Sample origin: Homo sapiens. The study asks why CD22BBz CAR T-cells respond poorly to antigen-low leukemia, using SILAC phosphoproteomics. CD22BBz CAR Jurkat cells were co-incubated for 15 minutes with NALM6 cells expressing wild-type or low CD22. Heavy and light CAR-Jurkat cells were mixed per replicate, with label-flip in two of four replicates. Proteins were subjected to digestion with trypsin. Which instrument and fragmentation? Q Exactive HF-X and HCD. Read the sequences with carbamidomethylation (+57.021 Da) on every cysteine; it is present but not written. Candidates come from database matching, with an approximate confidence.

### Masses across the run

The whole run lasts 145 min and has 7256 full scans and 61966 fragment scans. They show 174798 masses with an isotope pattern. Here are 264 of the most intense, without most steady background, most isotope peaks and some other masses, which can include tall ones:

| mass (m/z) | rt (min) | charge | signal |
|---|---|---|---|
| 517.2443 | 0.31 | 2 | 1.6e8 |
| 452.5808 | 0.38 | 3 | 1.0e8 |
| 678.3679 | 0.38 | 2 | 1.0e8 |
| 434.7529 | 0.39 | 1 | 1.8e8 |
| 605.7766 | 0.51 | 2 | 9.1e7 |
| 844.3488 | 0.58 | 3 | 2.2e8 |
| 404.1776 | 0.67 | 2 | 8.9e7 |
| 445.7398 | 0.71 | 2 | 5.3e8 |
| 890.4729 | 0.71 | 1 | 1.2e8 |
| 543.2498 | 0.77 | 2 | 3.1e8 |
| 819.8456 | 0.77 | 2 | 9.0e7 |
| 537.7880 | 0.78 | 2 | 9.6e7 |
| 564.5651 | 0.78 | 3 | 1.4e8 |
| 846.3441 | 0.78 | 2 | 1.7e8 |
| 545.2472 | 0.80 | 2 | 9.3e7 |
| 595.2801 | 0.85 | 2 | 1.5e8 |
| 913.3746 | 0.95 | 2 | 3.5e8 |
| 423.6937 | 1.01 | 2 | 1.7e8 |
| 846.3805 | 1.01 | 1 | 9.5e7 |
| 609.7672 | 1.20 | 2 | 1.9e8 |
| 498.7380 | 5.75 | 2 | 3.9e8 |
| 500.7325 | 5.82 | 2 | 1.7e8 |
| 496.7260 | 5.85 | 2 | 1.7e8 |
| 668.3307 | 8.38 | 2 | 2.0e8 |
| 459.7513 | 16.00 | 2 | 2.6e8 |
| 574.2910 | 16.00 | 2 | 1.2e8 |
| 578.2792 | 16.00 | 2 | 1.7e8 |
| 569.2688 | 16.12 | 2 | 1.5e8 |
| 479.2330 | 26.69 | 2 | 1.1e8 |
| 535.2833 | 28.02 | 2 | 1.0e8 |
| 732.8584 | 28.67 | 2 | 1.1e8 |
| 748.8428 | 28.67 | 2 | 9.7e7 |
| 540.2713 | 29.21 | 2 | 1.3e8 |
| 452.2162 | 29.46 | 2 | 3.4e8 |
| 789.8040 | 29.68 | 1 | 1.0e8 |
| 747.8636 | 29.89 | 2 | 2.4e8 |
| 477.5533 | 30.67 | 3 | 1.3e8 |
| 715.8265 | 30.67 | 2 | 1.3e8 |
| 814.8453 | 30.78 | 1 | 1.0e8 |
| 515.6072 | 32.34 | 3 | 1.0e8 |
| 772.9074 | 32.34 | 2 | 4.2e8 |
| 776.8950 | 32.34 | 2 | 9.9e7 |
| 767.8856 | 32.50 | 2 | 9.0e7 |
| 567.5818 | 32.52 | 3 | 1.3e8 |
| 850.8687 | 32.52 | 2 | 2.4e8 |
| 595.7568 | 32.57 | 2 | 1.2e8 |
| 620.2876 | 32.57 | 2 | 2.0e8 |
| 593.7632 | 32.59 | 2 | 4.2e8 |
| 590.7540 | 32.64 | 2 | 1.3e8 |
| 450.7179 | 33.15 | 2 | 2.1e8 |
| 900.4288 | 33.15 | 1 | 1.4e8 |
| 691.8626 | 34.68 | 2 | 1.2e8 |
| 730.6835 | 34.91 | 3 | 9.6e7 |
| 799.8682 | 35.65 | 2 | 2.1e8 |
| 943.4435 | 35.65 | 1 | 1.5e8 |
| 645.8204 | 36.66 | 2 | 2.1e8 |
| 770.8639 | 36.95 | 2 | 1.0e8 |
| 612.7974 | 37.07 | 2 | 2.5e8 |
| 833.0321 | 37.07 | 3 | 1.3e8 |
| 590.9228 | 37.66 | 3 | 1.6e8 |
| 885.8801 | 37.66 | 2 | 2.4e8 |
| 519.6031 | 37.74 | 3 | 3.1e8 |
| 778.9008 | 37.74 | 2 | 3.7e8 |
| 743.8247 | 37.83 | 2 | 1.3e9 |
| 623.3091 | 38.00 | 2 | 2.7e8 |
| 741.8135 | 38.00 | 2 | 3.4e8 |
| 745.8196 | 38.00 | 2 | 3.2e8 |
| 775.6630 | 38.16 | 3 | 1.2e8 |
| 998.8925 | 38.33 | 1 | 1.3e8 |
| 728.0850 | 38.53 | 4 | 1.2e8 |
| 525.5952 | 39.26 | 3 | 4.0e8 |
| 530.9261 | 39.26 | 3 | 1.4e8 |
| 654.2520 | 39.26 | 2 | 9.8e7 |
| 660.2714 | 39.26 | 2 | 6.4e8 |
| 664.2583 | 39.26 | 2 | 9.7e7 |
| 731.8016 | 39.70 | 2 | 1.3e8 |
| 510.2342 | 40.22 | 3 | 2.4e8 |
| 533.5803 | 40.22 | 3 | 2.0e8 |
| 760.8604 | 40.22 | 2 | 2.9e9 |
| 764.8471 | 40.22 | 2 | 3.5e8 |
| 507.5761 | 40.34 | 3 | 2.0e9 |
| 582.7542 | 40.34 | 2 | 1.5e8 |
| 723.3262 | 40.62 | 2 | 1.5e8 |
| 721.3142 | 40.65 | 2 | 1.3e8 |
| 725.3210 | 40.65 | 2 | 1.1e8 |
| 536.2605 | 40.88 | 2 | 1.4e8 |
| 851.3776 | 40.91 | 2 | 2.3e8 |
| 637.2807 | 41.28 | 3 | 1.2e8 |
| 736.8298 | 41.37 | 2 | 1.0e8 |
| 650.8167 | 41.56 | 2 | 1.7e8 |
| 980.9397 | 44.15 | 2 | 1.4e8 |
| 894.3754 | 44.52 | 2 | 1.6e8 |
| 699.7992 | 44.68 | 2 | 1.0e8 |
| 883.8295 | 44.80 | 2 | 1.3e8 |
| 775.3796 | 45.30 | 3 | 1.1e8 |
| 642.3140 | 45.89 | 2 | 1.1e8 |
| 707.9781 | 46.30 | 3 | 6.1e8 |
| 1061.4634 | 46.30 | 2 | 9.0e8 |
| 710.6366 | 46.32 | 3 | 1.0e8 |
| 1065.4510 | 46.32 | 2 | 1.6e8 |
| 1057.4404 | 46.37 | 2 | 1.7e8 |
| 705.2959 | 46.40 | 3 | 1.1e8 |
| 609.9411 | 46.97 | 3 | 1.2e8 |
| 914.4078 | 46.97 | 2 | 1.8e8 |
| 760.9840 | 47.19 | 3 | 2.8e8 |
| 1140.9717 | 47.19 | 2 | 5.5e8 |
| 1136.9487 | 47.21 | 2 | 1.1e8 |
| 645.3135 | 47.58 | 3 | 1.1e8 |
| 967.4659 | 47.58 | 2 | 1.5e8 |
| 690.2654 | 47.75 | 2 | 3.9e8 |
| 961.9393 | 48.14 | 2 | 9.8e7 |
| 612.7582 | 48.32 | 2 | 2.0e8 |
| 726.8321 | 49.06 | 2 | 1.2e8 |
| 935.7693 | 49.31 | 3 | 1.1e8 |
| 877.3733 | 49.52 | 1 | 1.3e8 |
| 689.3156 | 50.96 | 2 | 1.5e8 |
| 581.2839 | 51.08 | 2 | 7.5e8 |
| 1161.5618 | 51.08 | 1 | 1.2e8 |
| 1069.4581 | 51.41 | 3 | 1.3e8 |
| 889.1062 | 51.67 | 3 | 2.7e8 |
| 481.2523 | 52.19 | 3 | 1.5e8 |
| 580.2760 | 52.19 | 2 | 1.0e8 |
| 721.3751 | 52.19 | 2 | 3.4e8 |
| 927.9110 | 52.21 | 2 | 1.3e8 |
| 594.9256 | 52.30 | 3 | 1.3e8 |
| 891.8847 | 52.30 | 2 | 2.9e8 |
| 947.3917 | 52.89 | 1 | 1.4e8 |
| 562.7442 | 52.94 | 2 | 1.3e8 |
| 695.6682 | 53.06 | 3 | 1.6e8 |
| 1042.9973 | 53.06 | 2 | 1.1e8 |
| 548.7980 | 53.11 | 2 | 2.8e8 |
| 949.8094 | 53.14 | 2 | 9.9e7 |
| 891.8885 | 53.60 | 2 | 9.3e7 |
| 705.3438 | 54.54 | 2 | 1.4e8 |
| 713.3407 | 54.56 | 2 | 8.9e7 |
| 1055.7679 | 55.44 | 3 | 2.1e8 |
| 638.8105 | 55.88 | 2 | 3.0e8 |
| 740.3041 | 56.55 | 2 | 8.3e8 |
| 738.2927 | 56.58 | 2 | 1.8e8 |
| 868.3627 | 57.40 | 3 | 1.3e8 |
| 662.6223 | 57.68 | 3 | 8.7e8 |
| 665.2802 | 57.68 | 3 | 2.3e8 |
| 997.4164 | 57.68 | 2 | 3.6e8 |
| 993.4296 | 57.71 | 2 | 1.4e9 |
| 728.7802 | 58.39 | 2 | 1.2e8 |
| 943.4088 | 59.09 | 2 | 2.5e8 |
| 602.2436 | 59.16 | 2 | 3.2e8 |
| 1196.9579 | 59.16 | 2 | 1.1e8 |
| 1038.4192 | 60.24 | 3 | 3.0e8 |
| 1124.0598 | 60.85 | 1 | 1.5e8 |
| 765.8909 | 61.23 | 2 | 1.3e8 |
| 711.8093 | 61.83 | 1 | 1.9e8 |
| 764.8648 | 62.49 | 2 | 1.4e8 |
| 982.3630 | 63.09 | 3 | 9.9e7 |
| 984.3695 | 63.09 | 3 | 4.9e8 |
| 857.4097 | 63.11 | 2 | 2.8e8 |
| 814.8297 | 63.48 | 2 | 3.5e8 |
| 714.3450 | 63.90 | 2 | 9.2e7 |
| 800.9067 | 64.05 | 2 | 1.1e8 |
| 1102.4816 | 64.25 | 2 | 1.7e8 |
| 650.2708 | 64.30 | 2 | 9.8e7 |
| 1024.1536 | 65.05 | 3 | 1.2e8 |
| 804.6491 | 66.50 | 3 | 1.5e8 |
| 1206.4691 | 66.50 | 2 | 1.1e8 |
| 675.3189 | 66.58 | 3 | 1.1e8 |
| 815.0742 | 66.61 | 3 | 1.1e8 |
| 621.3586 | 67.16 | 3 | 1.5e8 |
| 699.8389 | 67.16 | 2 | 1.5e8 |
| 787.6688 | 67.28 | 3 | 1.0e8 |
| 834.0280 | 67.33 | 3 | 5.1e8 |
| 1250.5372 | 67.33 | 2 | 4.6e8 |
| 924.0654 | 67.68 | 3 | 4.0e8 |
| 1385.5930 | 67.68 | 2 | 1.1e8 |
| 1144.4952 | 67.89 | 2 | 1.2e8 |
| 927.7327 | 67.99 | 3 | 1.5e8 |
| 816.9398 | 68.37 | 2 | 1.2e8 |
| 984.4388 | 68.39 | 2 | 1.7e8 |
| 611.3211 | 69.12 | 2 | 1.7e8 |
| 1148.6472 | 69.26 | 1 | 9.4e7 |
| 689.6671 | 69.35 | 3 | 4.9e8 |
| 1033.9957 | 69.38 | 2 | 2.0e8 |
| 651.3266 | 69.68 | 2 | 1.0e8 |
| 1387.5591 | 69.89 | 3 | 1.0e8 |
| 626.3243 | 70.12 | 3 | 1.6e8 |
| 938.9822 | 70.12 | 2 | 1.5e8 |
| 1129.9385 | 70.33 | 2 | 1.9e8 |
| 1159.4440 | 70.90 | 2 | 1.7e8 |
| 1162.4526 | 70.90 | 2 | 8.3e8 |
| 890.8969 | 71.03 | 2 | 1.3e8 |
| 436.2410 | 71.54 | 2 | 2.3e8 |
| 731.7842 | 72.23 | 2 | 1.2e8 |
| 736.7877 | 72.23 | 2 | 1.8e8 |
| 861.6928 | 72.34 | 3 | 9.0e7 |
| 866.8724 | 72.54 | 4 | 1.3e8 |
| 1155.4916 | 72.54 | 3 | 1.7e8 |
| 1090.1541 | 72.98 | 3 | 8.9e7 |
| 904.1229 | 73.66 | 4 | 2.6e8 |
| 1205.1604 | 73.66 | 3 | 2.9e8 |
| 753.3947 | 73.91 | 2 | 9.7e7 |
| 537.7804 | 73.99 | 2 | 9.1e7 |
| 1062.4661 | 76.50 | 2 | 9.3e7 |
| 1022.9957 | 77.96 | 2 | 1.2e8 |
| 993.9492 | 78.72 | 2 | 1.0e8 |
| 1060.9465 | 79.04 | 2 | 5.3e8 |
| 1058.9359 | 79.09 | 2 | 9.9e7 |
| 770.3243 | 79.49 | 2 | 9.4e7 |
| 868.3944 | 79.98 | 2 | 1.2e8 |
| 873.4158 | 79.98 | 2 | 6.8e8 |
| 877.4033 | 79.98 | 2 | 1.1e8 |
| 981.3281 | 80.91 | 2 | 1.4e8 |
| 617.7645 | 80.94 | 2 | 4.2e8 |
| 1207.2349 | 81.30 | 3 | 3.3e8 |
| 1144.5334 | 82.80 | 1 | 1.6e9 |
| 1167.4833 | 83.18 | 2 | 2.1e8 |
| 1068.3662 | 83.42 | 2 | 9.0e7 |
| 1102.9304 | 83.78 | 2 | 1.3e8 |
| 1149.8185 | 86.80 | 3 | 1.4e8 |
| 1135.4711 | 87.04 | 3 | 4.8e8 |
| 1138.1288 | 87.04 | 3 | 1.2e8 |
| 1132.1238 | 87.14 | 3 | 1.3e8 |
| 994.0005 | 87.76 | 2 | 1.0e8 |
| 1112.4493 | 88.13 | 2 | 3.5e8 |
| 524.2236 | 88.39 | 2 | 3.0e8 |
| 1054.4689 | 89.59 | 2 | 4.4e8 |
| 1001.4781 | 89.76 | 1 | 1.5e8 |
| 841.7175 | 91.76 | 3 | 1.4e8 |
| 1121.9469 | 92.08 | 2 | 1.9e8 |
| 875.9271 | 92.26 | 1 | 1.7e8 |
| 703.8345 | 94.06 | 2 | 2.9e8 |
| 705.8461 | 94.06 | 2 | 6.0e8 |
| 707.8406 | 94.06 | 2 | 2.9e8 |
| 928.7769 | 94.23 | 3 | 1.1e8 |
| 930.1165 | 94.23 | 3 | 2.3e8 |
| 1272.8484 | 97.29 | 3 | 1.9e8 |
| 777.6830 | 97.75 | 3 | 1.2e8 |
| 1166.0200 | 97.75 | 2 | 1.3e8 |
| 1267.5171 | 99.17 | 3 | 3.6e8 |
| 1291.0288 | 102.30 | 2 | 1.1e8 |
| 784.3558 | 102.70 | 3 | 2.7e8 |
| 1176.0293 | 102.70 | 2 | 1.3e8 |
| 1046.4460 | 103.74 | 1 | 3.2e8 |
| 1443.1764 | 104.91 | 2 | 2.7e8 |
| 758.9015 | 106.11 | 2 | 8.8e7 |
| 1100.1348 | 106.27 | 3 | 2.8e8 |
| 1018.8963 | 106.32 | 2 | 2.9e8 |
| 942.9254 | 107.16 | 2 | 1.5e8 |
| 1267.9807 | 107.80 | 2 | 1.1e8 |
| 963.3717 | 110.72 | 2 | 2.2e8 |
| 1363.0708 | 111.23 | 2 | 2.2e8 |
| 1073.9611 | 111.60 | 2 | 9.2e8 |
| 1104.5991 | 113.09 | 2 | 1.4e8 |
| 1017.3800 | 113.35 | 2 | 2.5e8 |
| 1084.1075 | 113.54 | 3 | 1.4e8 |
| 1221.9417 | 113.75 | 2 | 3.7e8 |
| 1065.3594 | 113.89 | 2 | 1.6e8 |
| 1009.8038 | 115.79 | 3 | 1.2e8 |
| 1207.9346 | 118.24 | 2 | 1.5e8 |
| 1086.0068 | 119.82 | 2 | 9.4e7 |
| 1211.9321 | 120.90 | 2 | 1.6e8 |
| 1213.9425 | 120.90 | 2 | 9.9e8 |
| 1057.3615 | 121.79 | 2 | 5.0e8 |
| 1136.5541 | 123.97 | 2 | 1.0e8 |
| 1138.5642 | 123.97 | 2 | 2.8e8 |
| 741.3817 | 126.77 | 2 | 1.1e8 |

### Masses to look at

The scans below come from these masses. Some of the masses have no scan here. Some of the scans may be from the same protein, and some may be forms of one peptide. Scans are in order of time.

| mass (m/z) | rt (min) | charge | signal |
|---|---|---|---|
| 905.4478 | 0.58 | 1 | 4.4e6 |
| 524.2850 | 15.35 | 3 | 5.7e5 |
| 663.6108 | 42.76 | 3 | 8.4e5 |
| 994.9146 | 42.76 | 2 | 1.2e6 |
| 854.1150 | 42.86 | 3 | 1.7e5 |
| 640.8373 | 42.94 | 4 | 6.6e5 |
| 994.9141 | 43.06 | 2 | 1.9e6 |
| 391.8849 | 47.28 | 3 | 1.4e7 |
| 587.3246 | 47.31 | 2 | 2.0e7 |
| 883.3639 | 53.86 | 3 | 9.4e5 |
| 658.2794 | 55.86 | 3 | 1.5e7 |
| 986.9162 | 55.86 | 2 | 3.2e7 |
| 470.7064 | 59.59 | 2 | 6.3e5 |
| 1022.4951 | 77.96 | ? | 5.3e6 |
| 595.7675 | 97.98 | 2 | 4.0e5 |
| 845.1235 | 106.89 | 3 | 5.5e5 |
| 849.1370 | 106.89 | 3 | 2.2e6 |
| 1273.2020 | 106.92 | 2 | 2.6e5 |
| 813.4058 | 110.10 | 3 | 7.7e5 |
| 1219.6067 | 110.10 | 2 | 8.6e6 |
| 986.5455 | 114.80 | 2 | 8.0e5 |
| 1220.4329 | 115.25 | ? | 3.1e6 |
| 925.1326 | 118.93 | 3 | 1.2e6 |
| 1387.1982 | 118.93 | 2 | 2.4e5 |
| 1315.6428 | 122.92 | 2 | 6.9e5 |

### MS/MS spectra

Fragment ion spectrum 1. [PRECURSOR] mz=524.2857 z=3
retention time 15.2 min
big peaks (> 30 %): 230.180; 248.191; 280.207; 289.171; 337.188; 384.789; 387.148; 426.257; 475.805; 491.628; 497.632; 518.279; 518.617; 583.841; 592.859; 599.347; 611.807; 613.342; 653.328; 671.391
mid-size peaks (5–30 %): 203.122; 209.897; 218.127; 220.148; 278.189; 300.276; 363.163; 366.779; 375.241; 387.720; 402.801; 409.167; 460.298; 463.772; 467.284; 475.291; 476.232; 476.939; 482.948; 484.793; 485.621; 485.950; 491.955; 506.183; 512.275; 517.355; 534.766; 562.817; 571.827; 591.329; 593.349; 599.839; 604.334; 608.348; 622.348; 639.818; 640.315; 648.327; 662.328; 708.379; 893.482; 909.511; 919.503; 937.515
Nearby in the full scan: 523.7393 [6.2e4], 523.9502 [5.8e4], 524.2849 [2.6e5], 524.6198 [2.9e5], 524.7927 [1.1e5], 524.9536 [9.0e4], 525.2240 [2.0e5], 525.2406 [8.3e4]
Suggested sequence: GR[Label:13C(6)]S[Phospho]PPER[Label:13C(6)]PVPGTPK[Label:2H(4)], 55%
Peak annotations: b2-NH3 203.122, b2 220.148, y2-H2O 230.180, y2 248.191, b3-H3PO4 289.171, b3 387.148, b7-H3PO4++ 387.720, b8-H2O++ 476.232, p-H3PO4+++ 491.628, p-H2O+++ 518.279, p-NH3+++ 518.617, b9++ 534.766, b11-H3PO4++ 562.817, y11-H2O++ 583.841, y11++ 592.859, b11++ 611.807, b12-H3PO4++ 613.342, b12-H2O++ 653.328, b12++ 662.328

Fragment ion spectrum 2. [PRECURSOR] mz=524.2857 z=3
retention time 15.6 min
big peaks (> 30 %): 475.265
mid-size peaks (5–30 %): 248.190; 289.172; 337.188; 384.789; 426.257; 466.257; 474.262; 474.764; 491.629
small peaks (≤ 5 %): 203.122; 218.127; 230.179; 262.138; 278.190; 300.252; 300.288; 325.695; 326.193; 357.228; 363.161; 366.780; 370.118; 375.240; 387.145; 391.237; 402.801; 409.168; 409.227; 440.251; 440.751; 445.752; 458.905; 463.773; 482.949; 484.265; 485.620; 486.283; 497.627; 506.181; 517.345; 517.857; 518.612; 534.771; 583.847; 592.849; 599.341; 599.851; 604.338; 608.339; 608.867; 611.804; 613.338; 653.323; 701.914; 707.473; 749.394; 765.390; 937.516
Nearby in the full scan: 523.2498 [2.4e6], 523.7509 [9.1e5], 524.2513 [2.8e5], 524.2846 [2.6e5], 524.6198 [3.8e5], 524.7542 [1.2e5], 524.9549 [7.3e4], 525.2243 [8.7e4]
Suggested sequence: GR[Label:13C(6)]S[Phospho]PPER[Label:13C(6)]PVPGTPK[Label:2H(4)], 50%
Peak annotations: b2-NH3 203.122, y2-H2O 230.179, y2 248.190, b3-H3PO4 289.172, b3-NH3 370.118, b3 387.145, y5-NH3 486.283, p-H3PO4+++ 491.629, p-NH3+++ 518.612, b9++ 534.771, y11-H2O++ 583.847, y11++ 592.849, b11++ 611.804, b12-H3PO4++ 613.338, b12-H2O++ 653.323

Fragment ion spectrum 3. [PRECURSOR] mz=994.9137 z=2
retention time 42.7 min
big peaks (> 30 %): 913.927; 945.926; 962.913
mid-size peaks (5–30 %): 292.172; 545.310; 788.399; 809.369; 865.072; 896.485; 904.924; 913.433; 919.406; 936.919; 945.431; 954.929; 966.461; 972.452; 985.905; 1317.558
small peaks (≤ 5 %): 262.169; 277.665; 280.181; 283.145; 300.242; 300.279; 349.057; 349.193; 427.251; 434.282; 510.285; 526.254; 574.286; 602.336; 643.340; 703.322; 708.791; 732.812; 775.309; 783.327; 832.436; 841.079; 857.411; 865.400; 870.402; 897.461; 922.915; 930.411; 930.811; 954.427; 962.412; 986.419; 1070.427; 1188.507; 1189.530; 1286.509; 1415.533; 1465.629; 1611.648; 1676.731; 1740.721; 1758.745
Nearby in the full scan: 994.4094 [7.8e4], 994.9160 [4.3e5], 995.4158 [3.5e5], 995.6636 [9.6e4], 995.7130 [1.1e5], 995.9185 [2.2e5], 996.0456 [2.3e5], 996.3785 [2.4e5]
Suggested sequence: R[Label:13C(6)]EGPVGGES[Phospho]DSEEM[Oxidation]FEK[Label:2H(4)], 99%
Peak annotations: y2-H2O 262.169, y2 280.181, b2 292.172, b3 349.193, y3 427.251, y4-CH4SO 510.285, b5 545.310, y4 574.286, b6 602.336, y5 703.322, b14-H3PO4++ 732.812, b8 788.399, b9-H3PO4 857.411, y7 919.406, p-H3PO4++ 945.926, p-CH4SO++ 962.913, b10-H3PO4 972.452, p-H2O++ 985.905, b10 1070.427, b12 1286.509, b13-H3PO4 1317.558, b13 1415.533, b16-H3PO4 1740.721

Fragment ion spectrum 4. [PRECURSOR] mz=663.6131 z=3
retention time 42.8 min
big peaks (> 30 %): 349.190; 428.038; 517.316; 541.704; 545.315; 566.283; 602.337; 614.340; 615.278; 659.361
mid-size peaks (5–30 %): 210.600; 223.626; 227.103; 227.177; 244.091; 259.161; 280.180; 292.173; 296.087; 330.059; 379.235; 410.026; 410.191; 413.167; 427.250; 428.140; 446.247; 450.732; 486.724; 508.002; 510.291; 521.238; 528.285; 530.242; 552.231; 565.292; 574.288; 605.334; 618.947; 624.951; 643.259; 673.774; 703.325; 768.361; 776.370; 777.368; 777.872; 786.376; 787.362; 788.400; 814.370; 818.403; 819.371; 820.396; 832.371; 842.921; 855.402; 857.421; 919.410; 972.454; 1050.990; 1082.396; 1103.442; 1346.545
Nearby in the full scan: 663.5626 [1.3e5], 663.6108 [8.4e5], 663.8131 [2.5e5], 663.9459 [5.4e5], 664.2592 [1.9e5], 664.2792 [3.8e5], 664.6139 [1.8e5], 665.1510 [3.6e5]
The same neutral mass as scan 3, in a different charge state and at about the same time. The peaks in common include that scan's b5, b6, b8, y2, y3, y4, y5 and y7.
Suggested sequence: R[Label:13C(6)]EGPVGGES[Phospho]DSEEM[Oxidation]FEK[Label:2H(4)], 98%
Peak annotations: b4++ 223.626, int. GGE 244.091, y2 280.180, b2 292.173, b3 349.190, y3 427.250, b4 446.247, b10-H3PO4++ 486.724, y4-CH4SO 510.291, a5 517.316, b5-NH3 528.285, b11-H3PO4++ 530.242, b5 545.315, y9-H3PO4++ 552.231, y4 574.288, b6 602.337, b7 659.361, y12-H3PO4++ 673.774, y5 703.325, b8 788.400, y6-H2O 814.370, y6 832.371, y7-CH4SO 855.402, b9-H3PO4 857.421, y7 919.410, b10-H3PO4 972.454, y9-H3PO4 1103.442, y12-H3PO4 1346.545

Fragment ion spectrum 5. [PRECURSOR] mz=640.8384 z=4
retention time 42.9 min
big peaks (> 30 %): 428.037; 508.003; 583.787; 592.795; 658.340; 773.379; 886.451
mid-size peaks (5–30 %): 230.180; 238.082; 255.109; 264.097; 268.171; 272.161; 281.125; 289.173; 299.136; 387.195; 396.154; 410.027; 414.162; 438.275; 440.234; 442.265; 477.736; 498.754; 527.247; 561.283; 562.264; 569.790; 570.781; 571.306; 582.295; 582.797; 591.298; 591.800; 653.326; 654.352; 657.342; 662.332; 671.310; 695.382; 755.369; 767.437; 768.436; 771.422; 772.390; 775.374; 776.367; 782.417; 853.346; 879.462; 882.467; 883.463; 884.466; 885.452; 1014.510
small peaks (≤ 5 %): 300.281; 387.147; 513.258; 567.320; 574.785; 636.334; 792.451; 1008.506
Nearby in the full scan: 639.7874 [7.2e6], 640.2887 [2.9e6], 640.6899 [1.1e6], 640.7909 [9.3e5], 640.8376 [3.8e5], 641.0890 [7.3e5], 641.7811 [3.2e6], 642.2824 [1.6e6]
Suggested sequence: GR[Label:13C(6)]S[Phospho]PPER[Label:13C(6)]PVPGTPK[Label:2H(4)]EPSLGEQSR[Label:13C(6)], 85%
Peak annotations: y2 268.171, b3-H3PO4 289.173, b3 387.147, y8++ 440.234, b10-NH3++ 574.785, y5 582.295, p-H2O++++ 636.334, b12-H2O++ 653.326, b12++ 662.332, y6 695.382, y7 782.417, b15-H3PO4++ 792.451, y8 879.462, y9 1008.506

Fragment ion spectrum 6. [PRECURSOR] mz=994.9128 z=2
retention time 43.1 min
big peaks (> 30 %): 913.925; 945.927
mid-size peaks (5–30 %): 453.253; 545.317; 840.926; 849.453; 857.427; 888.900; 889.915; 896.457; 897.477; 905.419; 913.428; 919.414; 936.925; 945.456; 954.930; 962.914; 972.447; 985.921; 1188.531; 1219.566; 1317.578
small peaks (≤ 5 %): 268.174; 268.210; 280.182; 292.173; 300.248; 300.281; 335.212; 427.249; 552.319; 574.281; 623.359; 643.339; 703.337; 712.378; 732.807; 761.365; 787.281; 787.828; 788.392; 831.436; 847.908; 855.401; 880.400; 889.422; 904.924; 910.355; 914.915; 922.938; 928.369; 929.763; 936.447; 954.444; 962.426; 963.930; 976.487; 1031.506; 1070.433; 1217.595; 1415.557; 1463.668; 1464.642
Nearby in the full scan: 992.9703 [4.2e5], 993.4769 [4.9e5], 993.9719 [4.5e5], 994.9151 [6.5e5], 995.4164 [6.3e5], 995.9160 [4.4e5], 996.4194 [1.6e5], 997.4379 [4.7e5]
The same precursor as scan 3 and at about the same time. The peaks in common include that scan's b8, b10, b13, y2, y3, y4, y5 and y7.
Suggested sequence: R[Label:13C(6)]EGPVGGES[Phospho]DSEEM[Oxidation]FEK[Label:2H(4)], 99%
Peak annotations: y2 280.182, b2 292.173, y3 427.249, b5 545.317, y4 574.281, y5 703.337, b14-H3PO4++ 732.807, b8 788.392, b9-H3PO4 857.427, y7 919.414, p-H3PO4++ 945.927, b10-H3PO4 972.447, p-H2O++ 985.921, b10 1070.433, b12-H3PO4 1188.531, b13-H3PO4 1317.578, b13 1415.557

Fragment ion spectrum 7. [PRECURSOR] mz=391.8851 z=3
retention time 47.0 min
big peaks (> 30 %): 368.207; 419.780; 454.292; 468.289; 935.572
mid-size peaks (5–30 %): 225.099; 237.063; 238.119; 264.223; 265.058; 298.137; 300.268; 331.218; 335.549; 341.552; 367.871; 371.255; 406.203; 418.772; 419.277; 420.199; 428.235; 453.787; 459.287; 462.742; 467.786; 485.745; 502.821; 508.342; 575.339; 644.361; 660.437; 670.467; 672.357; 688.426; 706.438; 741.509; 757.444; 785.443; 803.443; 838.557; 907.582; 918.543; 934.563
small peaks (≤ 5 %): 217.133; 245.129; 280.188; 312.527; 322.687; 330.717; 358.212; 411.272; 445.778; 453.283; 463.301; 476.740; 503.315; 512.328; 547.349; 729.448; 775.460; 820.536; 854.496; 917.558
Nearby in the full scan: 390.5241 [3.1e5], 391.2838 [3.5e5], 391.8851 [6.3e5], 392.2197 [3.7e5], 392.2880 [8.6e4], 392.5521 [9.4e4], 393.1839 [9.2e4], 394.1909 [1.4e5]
Suggested sequence: APS[Phospho]PAR[Label:13C(6)]PFLK[Label:2H(4)], 99%
Peak annotations: b3-H3PO4 238.119, y2 264.223, y7+++ 280.188, int. PAR[Label:13C(6)] 331.218, int. PFL 358.212, y9+++ 368.207, y6++ 371.255, y7-NH3++ 411.272, y7++ 419.780, y8-H3PO4++ 454.292, y9-H3PO4++ 502.821, y4 508.342, int. PAR[Label:13C(6)]PF 575.339, y5 670.467, int. PAR[Label:13C(6)]PFL 688.426, y6 741.509, y7 838.557, y8-H3PO4 907.582

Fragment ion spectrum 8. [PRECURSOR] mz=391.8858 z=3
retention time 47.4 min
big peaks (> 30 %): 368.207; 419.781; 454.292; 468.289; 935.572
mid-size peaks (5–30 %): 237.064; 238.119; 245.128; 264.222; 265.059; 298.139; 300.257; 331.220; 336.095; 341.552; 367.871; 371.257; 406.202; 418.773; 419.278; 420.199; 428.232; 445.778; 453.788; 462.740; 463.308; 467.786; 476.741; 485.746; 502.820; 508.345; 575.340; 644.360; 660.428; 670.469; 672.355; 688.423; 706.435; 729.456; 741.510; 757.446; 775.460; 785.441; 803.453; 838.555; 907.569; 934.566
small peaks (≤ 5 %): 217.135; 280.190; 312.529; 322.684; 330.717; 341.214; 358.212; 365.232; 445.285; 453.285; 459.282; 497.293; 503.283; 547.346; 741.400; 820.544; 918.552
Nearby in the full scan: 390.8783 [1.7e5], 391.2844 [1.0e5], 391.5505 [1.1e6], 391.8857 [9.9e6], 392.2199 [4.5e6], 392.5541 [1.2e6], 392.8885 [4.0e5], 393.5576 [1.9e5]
Same precursor as scan 7 and at about the same time. The peaks in common include that scan's y4, y5, y6, y6++, y7, y7++, y7+++ and y9+++.
Suggested sequence: APS[Phospho]PAR[Label:13C(6)]PFLK[Label:2H(4)], 99%
Peak annotations: b3-H3PO4 238.119, y2 264.222, y7+++ 280.190, int. PAR[Label:13C(6)] 331.220, b3 336.095, int. PFL 358.212, y9+++ 368.207, y6++ 371.257, b5-H3PO4 406.202, y7++ 419.781, y8-H3PO4++ 454.292, y9-H3PO4++ 502.820, y8++ 503.283, y4 508.345, int. PAR[Label:13C(6)]PF 575.340, y5 670.469, int. PAR[Label:13C(6)]PFL 688.423, y6 741.510, y7 838.555, y8-H3PO4 907.569

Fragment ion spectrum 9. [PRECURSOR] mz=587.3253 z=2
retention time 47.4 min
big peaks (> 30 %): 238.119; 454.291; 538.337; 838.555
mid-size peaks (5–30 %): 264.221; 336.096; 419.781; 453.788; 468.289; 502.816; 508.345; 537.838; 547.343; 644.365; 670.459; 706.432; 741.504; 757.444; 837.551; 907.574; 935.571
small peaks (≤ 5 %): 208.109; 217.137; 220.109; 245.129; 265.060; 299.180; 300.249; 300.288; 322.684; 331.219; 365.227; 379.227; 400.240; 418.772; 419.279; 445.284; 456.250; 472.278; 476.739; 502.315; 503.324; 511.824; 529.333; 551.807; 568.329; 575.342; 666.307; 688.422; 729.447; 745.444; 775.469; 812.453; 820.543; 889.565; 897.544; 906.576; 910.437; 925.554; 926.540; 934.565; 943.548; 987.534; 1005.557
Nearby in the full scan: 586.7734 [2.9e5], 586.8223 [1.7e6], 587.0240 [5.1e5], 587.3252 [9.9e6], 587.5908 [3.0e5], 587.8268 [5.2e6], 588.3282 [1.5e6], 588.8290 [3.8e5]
Same neutral mass as scan 8, at another charge and at about the same time. The peaks in common include that scan's b3, y2, y4, y5, y6, y7 and y7++.
Suggested sequence: APS[Phospho]PAR[Label:13C(6)]PFLK[Label:2H(4)], 99%
Peak annotations: b3-H3PO4 238.119, int. PF 245.129, y2 264.221, int. PS[Phospho] 265.060, int. PAR[Label:13C(6)] 331.219, b3 336.096, y7++ 419.781, y8-H3PO4++ 454.291, y9-H3PO4++ 502.816, y4 508.345, p-H3PO4++ 538.337, y9++ 551.807, b6-H3PO4 568.329, int. PAR[Label:13C(6)]PF 575.342, b6 666.307, y5 670.459, int. PAR[Label:13C(6)]PFL 688.422, y6 741.504, b8-H3PO4 812.453, y7 838.555, y8-H3PO4 907.574, b8 910.437, y8-H2O 987.534, y8 1005.557

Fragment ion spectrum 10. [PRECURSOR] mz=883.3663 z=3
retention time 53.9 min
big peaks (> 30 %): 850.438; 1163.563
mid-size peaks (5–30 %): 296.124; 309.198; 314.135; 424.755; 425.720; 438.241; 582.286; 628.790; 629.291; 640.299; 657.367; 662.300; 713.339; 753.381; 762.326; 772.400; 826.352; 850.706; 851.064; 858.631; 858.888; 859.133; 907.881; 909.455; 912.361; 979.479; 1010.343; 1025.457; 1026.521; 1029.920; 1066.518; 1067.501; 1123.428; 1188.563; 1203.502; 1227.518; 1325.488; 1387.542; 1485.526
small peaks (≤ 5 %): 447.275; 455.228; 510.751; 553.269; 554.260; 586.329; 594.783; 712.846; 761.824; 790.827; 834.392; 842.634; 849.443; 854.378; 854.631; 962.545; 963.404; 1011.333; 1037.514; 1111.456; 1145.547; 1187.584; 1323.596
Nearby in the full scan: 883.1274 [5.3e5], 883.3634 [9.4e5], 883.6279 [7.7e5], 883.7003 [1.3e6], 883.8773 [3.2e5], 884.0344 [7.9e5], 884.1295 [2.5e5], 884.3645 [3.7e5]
Suggested sequence: ISHTDS[Phospho]SSDLSDCPSEPLSDEQR[Label:13C(6)], 40%; ISHTDSS[Phospho]SDLSDCPSEPLSDEQR[Label:13C(6)], 30%; ISHTDSSS[Phospho]DLSDCPSEPLSDEQR[Label:13C(6)], 15%; IS[Phospho]HTDSSSDLSDCPSEPLSDEQR[Label:13C(6)], 10%
Peak annotations under the best match: int. PSE-H2O 296.124, y2 309.198, int. PSE 314.135, y7++ 425.720, y3 438.241, y4 553.269, b5 554.260, y10++ 582.286, y5 640.299, y11++ 662.300, y6 753.381, y7 850.438, p-H3PO4+++ 850.706, b9-H3PO4 912.361, y8 979.479, b9 1010.343, b10-H3PO4 1025.457, y9 1066.518, b10 1123.428, y10-H2O 1145.547, y10 1163.563, b12-H3PO4 1227.518, y11 1323.596, b12 1325.488, b13-H3PO4 1387.542, b13 1485.526

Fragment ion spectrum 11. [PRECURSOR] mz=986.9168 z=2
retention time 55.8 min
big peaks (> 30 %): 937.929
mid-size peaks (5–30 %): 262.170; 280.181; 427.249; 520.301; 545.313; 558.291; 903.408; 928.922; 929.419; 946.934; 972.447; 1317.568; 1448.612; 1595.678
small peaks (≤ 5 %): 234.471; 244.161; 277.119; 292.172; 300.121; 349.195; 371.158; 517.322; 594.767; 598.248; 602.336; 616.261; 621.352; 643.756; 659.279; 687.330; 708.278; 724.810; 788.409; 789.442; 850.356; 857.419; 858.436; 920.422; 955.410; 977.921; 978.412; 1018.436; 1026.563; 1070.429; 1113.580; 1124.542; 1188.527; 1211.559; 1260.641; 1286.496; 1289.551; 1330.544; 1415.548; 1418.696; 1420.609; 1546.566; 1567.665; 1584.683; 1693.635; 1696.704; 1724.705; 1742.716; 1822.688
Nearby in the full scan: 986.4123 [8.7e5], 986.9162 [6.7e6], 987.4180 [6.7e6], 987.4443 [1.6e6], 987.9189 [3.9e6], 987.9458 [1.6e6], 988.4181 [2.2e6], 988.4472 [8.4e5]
Compared with scan 6, this peptide measures about 15.99 Da lighter. The peaks in common include scan 6's b2, b5, b8, b10, b13, y2 and y3. Shifted by that mass: scan 6's y4 to 558.291, y5 to 687.330, y7 to 903.408.
Suggested sequence: R[Label:13C(6)]EGPVGGES[Phospho]DSEEMFEK[Label:2H(4)], 99%
Peak annotations: y2-H2O 262.170, int. FE 277.119, y2 280.181, b2 292.172, b3 349.195, y3 427.249, a5 517.322, b5 545.313, y4 558.291, b12-H3PO4++ 594.767, b6 602.336, b12++ 643.756, b13-H3PO4++ 659.279, y5 687.330, b13++ 708.278, b14-H3PO4++ 724.810, b8 788.409, b9-H3PO4 857.419, y7 903.408, p-H3PO4++ 937.929, b9 955.410, b10-H3PO4 972.447, p-H2O++ 977.921, p-NH3++ 978.412, y8 1018.436, b10 1070.429, b12-H3PO4 1188.527, b12 1286.496, b13-H3PO4 1317.568, y12-H3PO4 1330.544, b13 1415.548, b14-H3PO4 1448.612, b14 1546.566, b15-H3PO4 1595.678, b15 1693.635, b16-H3PO4 1724.705, b16 1822.688

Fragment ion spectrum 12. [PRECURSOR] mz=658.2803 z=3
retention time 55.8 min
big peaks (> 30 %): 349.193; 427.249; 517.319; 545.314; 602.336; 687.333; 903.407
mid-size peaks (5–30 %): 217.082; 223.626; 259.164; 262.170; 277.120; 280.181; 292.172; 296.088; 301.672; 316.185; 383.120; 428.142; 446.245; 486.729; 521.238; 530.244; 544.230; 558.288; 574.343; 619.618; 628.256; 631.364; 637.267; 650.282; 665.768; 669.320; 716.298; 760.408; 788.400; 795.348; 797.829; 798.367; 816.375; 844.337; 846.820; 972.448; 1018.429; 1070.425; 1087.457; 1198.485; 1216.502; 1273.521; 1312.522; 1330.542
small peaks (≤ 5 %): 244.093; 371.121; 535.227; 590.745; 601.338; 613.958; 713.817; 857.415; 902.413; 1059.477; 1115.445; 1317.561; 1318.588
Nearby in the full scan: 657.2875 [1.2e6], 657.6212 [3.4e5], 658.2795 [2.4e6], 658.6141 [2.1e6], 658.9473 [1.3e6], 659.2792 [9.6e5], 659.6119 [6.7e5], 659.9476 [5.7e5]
Same neutral mass as scan 11, at another charge and at about the same time. Shared peaks include scan 11's b8, b10, y2, y3, y4, y5, y7 and y8.
Suggested sequence: R[Label:13C(6)]EGPVGGES[Phospho]DSEEMFEK[Label:2H(4)], 99%
Peak annotations: int. SE 217.082, b4++ 223.626, int. GGE 244.093, y2-H2O 262.170, int. FE 277.120, y2 280.181, b2 292.172, b6++ 301.672, b3 349.193, y3 427.249, b4 446.245, b10-H3PO4++ 486.729, a5 517.319, b11-H3PO4++ 530.244, y9-H3PO4++ 544.230, b5 545.314, y4 558.288, a6 574.343, b6 602.336, y11-H3PO4++ 637.267, y12-H3PO4++ 665.768, y5-H2O 669.320, y5 687.333, a8 760.408, b8 788.400, y6-H2O 798.367, y6 816.375, b9-H3PO4 857.415, y7 903.407, b10-H3PO4 972.448, y8 1018.429, b11-H3PO4 1059.477, b10 1070.425, y9-H3PO4 1087.457, y10-H3PO4 1216.502, y11-H3PO4 1273.521, b13-H3PO4 1317.561, y12-H3PO4 1330.542

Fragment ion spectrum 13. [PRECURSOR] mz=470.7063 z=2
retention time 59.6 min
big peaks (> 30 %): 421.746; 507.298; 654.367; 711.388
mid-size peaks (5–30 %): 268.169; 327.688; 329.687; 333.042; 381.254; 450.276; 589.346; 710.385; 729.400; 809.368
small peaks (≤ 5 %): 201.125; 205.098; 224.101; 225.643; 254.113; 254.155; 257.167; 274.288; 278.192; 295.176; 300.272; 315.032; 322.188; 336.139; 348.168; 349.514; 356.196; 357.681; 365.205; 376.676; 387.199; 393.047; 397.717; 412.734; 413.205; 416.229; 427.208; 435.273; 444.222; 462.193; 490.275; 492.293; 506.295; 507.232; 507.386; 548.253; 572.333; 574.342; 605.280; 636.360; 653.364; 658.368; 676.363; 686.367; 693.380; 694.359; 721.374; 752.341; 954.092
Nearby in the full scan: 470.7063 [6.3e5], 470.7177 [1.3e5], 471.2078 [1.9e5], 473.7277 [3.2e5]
Suggested sequence: MGFGS[Phospho]ISR[Label:13C(6)], 99%
Peak annotations: int. IS 201.125, int. GF 205.098, y4-H3PO4++ 225.643, y5-H3PO4++ 254.155, y2 268.169, y6-H3PO4++ 327.688, b3 336.139, y7-H3PO4++ 356.196, y6++ 376.676, y3 381.254, y4-H3PO4 450.276, p-NH3++ 462.193, y5-H3PO4 507.298, y4 548.253, y5 605.280, y6-H3PO4 654.367, y7-H3PO4 711.388, y6 752.341, y7 809.368

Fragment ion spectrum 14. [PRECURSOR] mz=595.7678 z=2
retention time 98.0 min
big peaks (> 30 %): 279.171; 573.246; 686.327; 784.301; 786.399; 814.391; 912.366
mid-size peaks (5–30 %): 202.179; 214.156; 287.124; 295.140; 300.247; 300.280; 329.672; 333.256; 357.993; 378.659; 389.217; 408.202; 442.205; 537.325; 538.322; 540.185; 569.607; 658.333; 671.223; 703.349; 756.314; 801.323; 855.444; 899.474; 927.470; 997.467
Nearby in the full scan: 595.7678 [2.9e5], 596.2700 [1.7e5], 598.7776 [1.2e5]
Suggested sequence: SRES[Phospho]MIQLF, 60%; S[Phospho]RESMIQLF, 35%
Peak annotations under the best match: y2 279.171, b5-H3PO4++ 287.124, y3-H2O 389.217, b4-H3PO4 442.205, b4 540.185, b5-H3PO4 573.246, b5 671.223, b6-H3PO4 686.327, a6 756.314, b6 784.301, y6-NH3 801.323, b7-H3PO4 814.391, b7 912.366, b8-H3PO4 927.470

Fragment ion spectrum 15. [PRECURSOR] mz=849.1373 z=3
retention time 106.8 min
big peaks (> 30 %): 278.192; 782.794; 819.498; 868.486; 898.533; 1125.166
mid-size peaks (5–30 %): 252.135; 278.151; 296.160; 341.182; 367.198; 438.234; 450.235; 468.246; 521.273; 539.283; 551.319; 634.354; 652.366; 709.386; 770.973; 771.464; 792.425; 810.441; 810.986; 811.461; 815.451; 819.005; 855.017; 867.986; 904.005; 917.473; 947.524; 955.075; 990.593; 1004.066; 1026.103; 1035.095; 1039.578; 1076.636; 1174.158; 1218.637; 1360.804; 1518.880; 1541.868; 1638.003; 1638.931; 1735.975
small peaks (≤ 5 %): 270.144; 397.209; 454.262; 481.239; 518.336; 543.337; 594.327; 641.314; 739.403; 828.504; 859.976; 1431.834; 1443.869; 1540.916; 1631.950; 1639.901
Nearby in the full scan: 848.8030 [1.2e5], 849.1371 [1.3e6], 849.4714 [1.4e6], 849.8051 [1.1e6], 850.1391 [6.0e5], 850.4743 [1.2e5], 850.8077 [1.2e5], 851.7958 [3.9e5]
Suggested sequence: TPPTAALSAPPPLISTLGGR[Label:13C(6)]PVS[Phospho]PR[Label:13C(6)], 99%
Peak annotations: int. PTA-H2O 252.135, int. PTA 270.144, b3-H2O 278.151, y2 278.192, b3 296.160, int. PTAA 341.182, int. PPTA 367.198, b4 397.209, int. PPTAA 438.234, b5-H2O 450.235, b5 468.246, int. PPPLI 518.336, b6-H2O 521.273, b6 539.283, y5-H3PO4 543.337, int. PPTAAL 551.319, b7-H2O 634.354, y5 641.314, b7 652.366, b8 739.403, y15-H3PO4++ 770.973, b9-H2O 792.425, b9 810.441, y15-NH3++ 811.461, y24+++ 815.451, y8-H3PO4 819.498, y17-H3PO4++ 855.017, y16-NH3++ 859.976, y16++ 868.486, y18-H3PO4++ 898.533, y17++ 904.005, y8 917.473, y18++ 947.524, y19-H3PO4++ 955.075, y20-H3PO4++ 990.593, y19++ 1004.066, y21-H3PO4++ 1026.103, y20++ 1039.578, y22-H3PO4++ 1076.636, y23-H3PO4++ 1125.166, y23++ 1174.158, y11 1218.637, y14-H3PO4 1443.869, y15-H3PO4 1540.916, y14 1541.868, y16-H3PO4 1638.003, y15 1638.931, y16 1735.975

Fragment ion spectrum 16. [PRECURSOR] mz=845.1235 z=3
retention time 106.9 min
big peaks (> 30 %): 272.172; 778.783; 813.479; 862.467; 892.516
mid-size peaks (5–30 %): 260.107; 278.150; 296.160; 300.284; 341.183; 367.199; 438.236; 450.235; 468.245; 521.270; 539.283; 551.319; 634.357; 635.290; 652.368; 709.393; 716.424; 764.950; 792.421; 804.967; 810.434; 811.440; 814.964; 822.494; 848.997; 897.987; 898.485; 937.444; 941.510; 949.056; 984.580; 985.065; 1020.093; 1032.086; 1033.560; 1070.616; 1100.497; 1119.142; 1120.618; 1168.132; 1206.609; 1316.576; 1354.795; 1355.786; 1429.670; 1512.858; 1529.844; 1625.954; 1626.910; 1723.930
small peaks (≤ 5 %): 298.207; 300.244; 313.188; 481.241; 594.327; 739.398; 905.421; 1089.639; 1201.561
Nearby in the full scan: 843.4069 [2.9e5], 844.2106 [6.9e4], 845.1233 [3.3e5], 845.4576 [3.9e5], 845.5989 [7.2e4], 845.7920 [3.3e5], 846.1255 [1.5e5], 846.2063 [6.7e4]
Compared with scan 15, this peptide measures about 12.04 Da lighter. Shared peaks include scan 15's b3, b5, b6, b7, b8 and b9. Moved by the same mass, divided by the ion's charge: scan 15's y11 to 1206.609, y16 to 1723.930, y16++ to 862.467, y17++ to 897.987, y18++ to 941.510.
Suggested sequence: TPPTAALSAPPPLISTLGGRPVS[Phospho]PR, 98%
Peak annotations: y2 272.172, b3-H2O 278.150, b3 296.160, int. PTAA 341.183, int. PPTA 367.199, int. PPTAA 438.236, b5-H2O 450.235, b5 468.245, b6-H2O 521.270, b6 539.283, int. PPTAAL 551.319, b7-H2O 634.357, y5 635.290, b7 652.368, y14-H3PO4++ 716.424, b8 739.398, y15-H3PO4++ 764.950, b9-H2O 792.421, b9 810.434, y24+++ 811.440, y16-H3PO4++ 813.479, y17-H3PO4++ 848.997, y16++ 862.467, y18-H3PO4++ 892.516, y17++ 897.987, y17++ M+1 898.485, y18++ 941.510, y19-H3PO4++ 949.056, y20-H3PO4++ 984.580, y21-H3PO4++ 1020.093, y20++ 1033.560, y22-H3PO4++ 1070.616, y23-H3PO4++ 1119.142, y23++ 1168.132, y11 1206.609, y16-H3PO4 1625.954, y16 1723.930

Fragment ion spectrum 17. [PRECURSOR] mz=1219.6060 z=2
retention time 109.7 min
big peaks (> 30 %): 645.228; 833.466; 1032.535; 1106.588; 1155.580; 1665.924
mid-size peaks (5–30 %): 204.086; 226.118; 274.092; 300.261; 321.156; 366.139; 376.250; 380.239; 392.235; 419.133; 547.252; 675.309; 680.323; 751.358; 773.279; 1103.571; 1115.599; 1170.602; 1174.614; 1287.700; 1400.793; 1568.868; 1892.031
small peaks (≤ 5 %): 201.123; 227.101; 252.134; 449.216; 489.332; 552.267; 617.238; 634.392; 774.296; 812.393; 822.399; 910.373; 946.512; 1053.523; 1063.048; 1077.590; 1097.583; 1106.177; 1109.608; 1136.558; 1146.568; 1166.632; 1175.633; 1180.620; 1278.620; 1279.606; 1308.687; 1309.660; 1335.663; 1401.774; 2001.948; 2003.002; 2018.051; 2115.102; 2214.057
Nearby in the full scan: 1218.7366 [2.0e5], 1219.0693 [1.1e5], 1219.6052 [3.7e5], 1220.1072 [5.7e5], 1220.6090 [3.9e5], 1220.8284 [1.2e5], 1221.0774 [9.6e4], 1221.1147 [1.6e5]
Suggested sequence: GAPPGS[Phospho]PEPPALLAAPLAAGACPGGR[Label:13C(6)], 99%
Peak annotations: b3 226.118, int. PE 227.101, int. PPG 252.134, y4 392.235, int. PPGS[Phospho] 419.133, b6-H3PO4 449.216, y5 552.267, int. PPGS[Phospho]PE 645.228, b8-H3PO4 675.309, y7 680.323, y8 751.358, b8 773.279, y9 822.399, y18++ 833.466, y20++ 946.512, y11 1032.535, y12 1103.571, y24-H3PO4++ 1106.588, y24-H2O++ 1146.568, y24++ 1155.580, b13-H3PO4 1166.632, p-H3PO4++ 1170.602, y13 1174.614, y14 1287.700, b15-H3PO4 1308.687, y15 1400.793, y17 1568.868, y18 1665.924, y20 1892.031, y22-H3PO4 2018.051, y23-H3PO4 2115.102

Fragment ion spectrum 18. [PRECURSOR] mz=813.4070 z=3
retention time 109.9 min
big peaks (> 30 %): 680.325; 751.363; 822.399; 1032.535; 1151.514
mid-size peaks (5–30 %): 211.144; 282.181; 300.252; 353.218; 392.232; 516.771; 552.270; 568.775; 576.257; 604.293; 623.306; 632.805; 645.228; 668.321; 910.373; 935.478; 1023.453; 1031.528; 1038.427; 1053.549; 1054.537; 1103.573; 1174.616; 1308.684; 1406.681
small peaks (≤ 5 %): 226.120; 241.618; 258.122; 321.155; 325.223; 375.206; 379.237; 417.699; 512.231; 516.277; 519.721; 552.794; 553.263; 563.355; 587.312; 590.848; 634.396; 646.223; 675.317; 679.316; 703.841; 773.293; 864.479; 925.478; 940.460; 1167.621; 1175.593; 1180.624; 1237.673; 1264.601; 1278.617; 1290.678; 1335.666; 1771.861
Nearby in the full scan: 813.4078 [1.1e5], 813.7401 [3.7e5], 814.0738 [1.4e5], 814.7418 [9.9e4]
The same neutral mass as scan 17, in a different charge state and at about the same time. The peaks in common include scan 17's y4, y5, y7, y8, y9, y11, y12 and y13.
Suggested sequence: GAPPGS[Phospho]PEPPALLAAPLAAGACPGGR[Label:13C(6)], 99%
Peak annotations: int. PL 211.144, b3 226.120, int. PAL 282.181, int. LAAP 353.218, y4-NH3 375.206, int. PPAL 379.237, y4 392.232, y11++ 516.771, y5 552.270, int. PPALLA 563.355, y6 623.306, int. PPGS[Phospho]PE 645.228, b8-H3PO4 675.317, y7 680.325, y8 751.363, b8 773.293, y9 822.399, y10 935.478, b11-H3PO4 940.460, y11 1032.535, b11 1038.427, b12-H3PO4 1053.549, y12 1103.573, b12 1151.514, y13 1174.616, b14-H3PO4 1237.673, b13 1264.601, b15-H3PO4 1308.684, b15 1406.681

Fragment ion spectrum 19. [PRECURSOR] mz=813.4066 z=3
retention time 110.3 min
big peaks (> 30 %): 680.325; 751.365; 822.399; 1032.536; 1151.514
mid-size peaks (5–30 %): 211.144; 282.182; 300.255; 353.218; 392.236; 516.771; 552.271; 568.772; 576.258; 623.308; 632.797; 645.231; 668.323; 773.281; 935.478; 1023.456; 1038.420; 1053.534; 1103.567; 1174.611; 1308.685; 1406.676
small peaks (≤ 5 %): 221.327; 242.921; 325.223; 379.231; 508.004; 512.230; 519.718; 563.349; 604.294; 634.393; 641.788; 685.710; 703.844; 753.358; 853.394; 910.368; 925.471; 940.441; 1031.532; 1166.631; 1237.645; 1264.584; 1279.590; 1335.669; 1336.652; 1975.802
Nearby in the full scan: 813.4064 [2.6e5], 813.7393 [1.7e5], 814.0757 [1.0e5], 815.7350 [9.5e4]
Same neutral mass as scan 17, at another charge. The peaks in common include scan 17's y4, y5, y7, y8, y9, y11, y12 and y13.
Suggested sequence: GAPPGS[Phospho]PEPPALLAAPLAAGACPGGR[Label:13C(6)], 99%
Peak annotations: int. PL 211.144, int. PAL 282.182, int. LAAP 353.218, y4 392.236, y11++ 516.771, y5 552.271, y6 623.308, int. PPGS[Phospho]PE 645.231, y7 680.325, y8 751.365, b8 773.281, y9 822.399, y10 935.478, b11-H3PO4 940.441, y11 1032.536, b11 1038.420, b12-H3PO4 1053.534, y12 1103.567, b12 1151.514, b13-H3PO4 1166.631, y13 1174.611, b14-H3PO4 1237.645, b13 1264.584, b15-H3PO4 1308.685, b15 1406.676

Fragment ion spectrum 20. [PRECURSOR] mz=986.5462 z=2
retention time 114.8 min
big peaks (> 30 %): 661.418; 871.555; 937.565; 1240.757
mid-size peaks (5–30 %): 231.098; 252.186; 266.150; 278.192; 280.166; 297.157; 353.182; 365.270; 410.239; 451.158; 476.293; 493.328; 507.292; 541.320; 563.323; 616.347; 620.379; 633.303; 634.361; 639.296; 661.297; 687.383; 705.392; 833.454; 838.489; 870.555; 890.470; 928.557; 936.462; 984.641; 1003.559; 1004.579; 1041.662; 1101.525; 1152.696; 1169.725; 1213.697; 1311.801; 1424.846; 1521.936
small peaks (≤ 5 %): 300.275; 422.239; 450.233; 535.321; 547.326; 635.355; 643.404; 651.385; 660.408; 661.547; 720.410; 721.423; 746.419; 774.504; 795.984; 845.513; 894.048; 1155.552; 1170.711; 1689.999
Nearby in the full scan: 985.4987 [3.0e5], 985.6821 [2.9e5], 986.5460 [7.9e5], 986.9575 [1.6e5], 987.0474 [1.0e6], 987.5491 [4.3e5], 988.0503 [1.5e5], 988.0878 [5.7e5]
Suggested sequence: SPVS[Phospho]PLAAQGIPLPAQLTK[Label:2H(4)], 95%
Peak annotations: y2 252.186, b3-H2O 266.150, int. PAQ 297.157, b4-H3PO4 353.182, y3 365.270, int. LPAQ 410.239, b5-H3PO4 450.233, b4 451.158, y4 493.328, int. PLPAQ 507.292, b6-H3PO4 563.323, int. PLPAQL 620.379, a6 633.303, b7-H3PO4 634.361, y6-H2O 643.404, b6 661.297, y6 661.418, b8-H3PO4 705.392, y7 774.504, y16-H3PO4++ 795.984, b9-H3PO4 833.454, y17-H3PO4++ 845.513, y8 871.555, b10-H3PO4 890.470, y18-H3PO4++ 894.048, p-H3PO4++ 937.565, y9 984.641, b11-H3PO4 1003.559, y10 1041.662, b11 1101.525, y11-NH3 1152.696, y11 1169.725, b13-H3PO4 1213.697, y12 1240.757, y13 1311.801, y15 1521.936

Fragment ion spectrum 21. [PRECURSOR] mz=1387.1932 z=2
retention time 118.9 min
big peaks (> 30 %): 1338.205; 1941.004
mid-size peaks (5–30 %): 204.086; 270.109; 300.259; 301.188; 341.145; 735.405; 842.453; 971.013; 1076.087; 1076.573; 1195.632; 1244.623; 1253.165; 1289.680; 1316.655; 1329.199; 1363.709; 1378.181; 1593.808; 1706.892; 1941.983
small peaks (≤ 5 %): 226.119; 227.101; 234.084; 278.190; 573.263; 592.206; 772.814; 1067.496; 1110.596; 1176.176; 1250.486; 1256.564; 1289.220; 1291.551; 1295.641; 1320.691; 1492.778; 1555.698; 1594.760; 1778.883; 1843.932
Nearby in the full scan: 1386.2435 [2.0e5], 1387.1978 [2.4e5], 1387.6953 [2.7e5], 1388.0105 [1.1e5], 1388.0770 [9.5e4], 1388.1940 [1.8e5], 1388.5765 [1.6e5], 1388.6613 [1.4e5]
Suggested sequence: IGDGLS[Phospho]PLPHLTESSSFLSTVTSVSR[Label:13C(6)], 90%
Peak annotations: b8-H3PO4 735.405, y8 842.453, y18++ 971.013, b10 1067.496, y20++ 1076.087, y21-H3PO4++ 1110.596, y23-H3PO4++ 1195.632, y23++ 1244.623, y24-H3PO4++ 1253.165, p-H3PO4++ 1338.205, y13 1363.709, p-H2O++ 1378.181, y14 1492.778, y15 1593.808, y16 1706.892, y17 1843.932, y18 1941.004

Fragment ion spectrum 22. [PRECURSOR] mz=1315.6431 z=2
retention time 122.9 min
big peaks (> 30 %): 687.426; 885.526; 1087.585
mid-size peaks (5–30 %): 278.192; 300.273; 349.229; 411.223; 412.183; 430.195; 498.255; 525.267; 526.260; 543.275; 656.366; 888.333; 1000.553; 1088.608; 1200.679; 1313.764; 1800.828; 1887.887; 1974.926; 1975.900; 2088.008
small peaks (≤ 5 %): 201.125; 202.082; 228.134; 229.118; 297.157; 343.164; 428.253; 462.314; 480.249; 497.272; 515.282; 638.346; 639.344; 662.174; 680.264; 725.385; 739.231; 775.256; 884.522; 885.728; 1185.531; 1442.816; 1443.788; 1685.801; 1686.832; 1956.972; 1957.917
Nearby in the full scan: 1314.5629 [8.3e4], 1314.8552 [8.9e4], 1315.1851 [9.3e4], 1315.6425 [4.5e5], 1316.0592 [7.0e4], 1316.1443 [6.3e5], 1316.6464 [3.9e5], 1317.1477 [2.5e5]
Suggested sequence: DLNSLISSDY[Phospho]ELLSDPTPGALAPR[Label:13C(6)], 98%
Peak annotations: a2 201.125, int. NS 202.082, int. LN 228.134, b2 229.118, y2 278.192, b3 343.164, y3 349.229, b4-H2O 412.183, int. LNSL 428.253, b4 430.195, y4 462.314, a5 515.282, b5-H2O 525.267, b5-NH3 526.260, b5 543.275, b6-H2O 638.346, b6-NH3 639.344, b6 656.366, y7 687.426, b7-H2O 725.385, y9 885.526, y10 1000.553, y11 1087.585, y12 1200.679, y13 1313.764, y14 1442.816, y17 1887.887, y18-NH3 1957.917, y18 1974.926, y19 2088.008

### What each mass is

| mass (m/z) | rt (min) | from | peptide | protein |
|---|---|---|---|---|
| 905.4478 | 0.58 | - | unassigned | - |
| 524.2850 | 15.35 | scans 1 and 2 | GR[Label:13C(6)]S[Phospho]PPER[Label:13C(6)]PVPGTPK[Label:2H(4)] (uncertain) | MTCL1, if the peptide is right |
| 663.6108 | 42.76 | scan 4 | R[Label:13C(6)]EGPVGGES[Phospho]DSEEM[Oxidation]FEK[Label:2H(4)] | MTCL1 |
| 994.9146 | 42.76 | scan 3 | R[Label:13C(6)]EGPVGGES[Phospho]DSEEM[Oxidation]FEK[Label:2H(4)] | MTCL1 |
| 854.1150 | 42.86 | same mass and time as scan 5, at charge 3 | GR[Label:13C(6)]S[Phospho]PPER[Label:13C(6)]PVPGTPK[Label:2H(4)]EPSLGEQSR[Label:13C(6)] | MTCL1 |
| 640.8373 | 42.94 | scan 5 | GR[Label:13C(6)]S[Phospho]PPER[Label:13C(6)]PVPGTPK[Label:2H(4)]EPSLGEQSR[Label:13C(6)] | MTCL1 |
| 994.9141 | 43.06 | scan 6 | R[Label:13C(6)]EGPVGGES[Phospho]DSEEM[Oxidation]FEK[Label:2H(4)] | MTCL1 |
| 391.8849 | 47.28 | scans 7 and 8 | APS[Phospho]PAR[Label:13C(6)]PFLK[Label:2H(4)] | MTCL1 |
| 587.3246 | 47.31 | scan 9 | APS[Phospho]PAR[Label:13C(6)]PFLK[Label:2H(4)] | MTCL1 |
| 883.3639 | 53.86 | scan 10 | ISHTDS[Phospho]SSDLSDCPSEPLSDEQR[Label:13C(6)] (site uncertain) | MTCL1 |
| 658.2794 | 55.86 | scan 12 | R[Label:13C(6)]EGPVGGES[Phospho]DSEEMFEK[Label:2H(4)] | MTCL1 |
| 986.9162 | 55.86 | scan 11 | R[Label:13C(6)]EGPVGGES[Phospho]DSEEMFEK[Label:2H(4)] | MTCL1 |
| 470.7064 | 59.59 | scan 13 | MGFGS[Phospho]ISR[Label:13C(6)] | KAZN |
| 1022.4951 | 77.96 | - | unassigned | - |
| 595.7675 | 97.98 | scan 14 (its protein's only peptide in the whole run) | SRES[Phospho]MIQLF (site uncertain) | ADSS2 (or a close relative) (rests on one peptide) |
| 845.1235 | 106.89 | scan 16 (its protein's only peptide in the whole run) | TPPTAALSAPPPLISTLGGRPVS[Phospho]PR | AUTS2 (rests on one peptide) |
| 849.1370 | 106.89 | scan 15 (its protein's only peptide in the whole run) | TPPTAALSAPPPLISTLGGR[Label:13C(6)]PVS[Phospho]PR[Label:13C(6)] | AUTS2 (rests on one peptide) |
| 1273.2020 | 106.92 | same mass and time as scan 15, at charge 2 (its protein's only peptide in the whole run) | TPPTAALSAPPPLISTLGGR[Label:13C(6)]PVS[Phospho]PR[Label:13C(6)] | AUTS2 (rests on one peptide) |
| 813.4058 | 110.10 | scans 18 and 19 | GAPPGS[Phospho]PEPPALLAAPLAAGACPGGR[Label:13C(6)] | MTCL1 |
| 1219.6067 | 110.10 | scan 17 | GAPPGS[Phospho]PEPPALLAAPLAAGACPGGR[Label:13C(6)] | MTCL1 |
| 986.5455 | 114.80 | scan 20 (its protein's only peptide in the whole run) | SPVS[Phospho]PLAAQGIPLPAQLTK[Label:2H(4)] | KCTD15 (rests on one peptide) |
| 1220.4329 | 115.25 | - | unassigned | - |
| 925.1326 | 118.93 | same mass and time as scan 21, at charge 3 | IGDGLS[Phospho]PLPHLTESSSFLSTVTSVSR[Label:13C(6)] | MTCL1 |
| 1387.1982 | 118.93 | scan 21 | IGDGLS[Phospho]PLPHLTESSSFLSTVTSVSR[Label:13C(6)] | MTCL1 |
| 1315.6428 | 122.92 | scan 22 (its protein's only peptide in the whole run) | DLNSLISSDY[Phospho]ELLSDPTPGALAPR[Label:13C(6)] | JAK3 (rests on one peptide) |

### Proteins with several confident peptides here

- Scans 3, 4, 5, 6, 7, 8, 9, 10, 11, 12, 17, 18, 19 and 21: 6 peptides of Microtubule cross-linking factor 1 (MTCL1, Q9Y4B5). These scans cover residues 41-50, 203-225, 258-283, 304-326, 768-784 and 896-921 of its 1905 residues. Scans 1 and 2 may belong here too.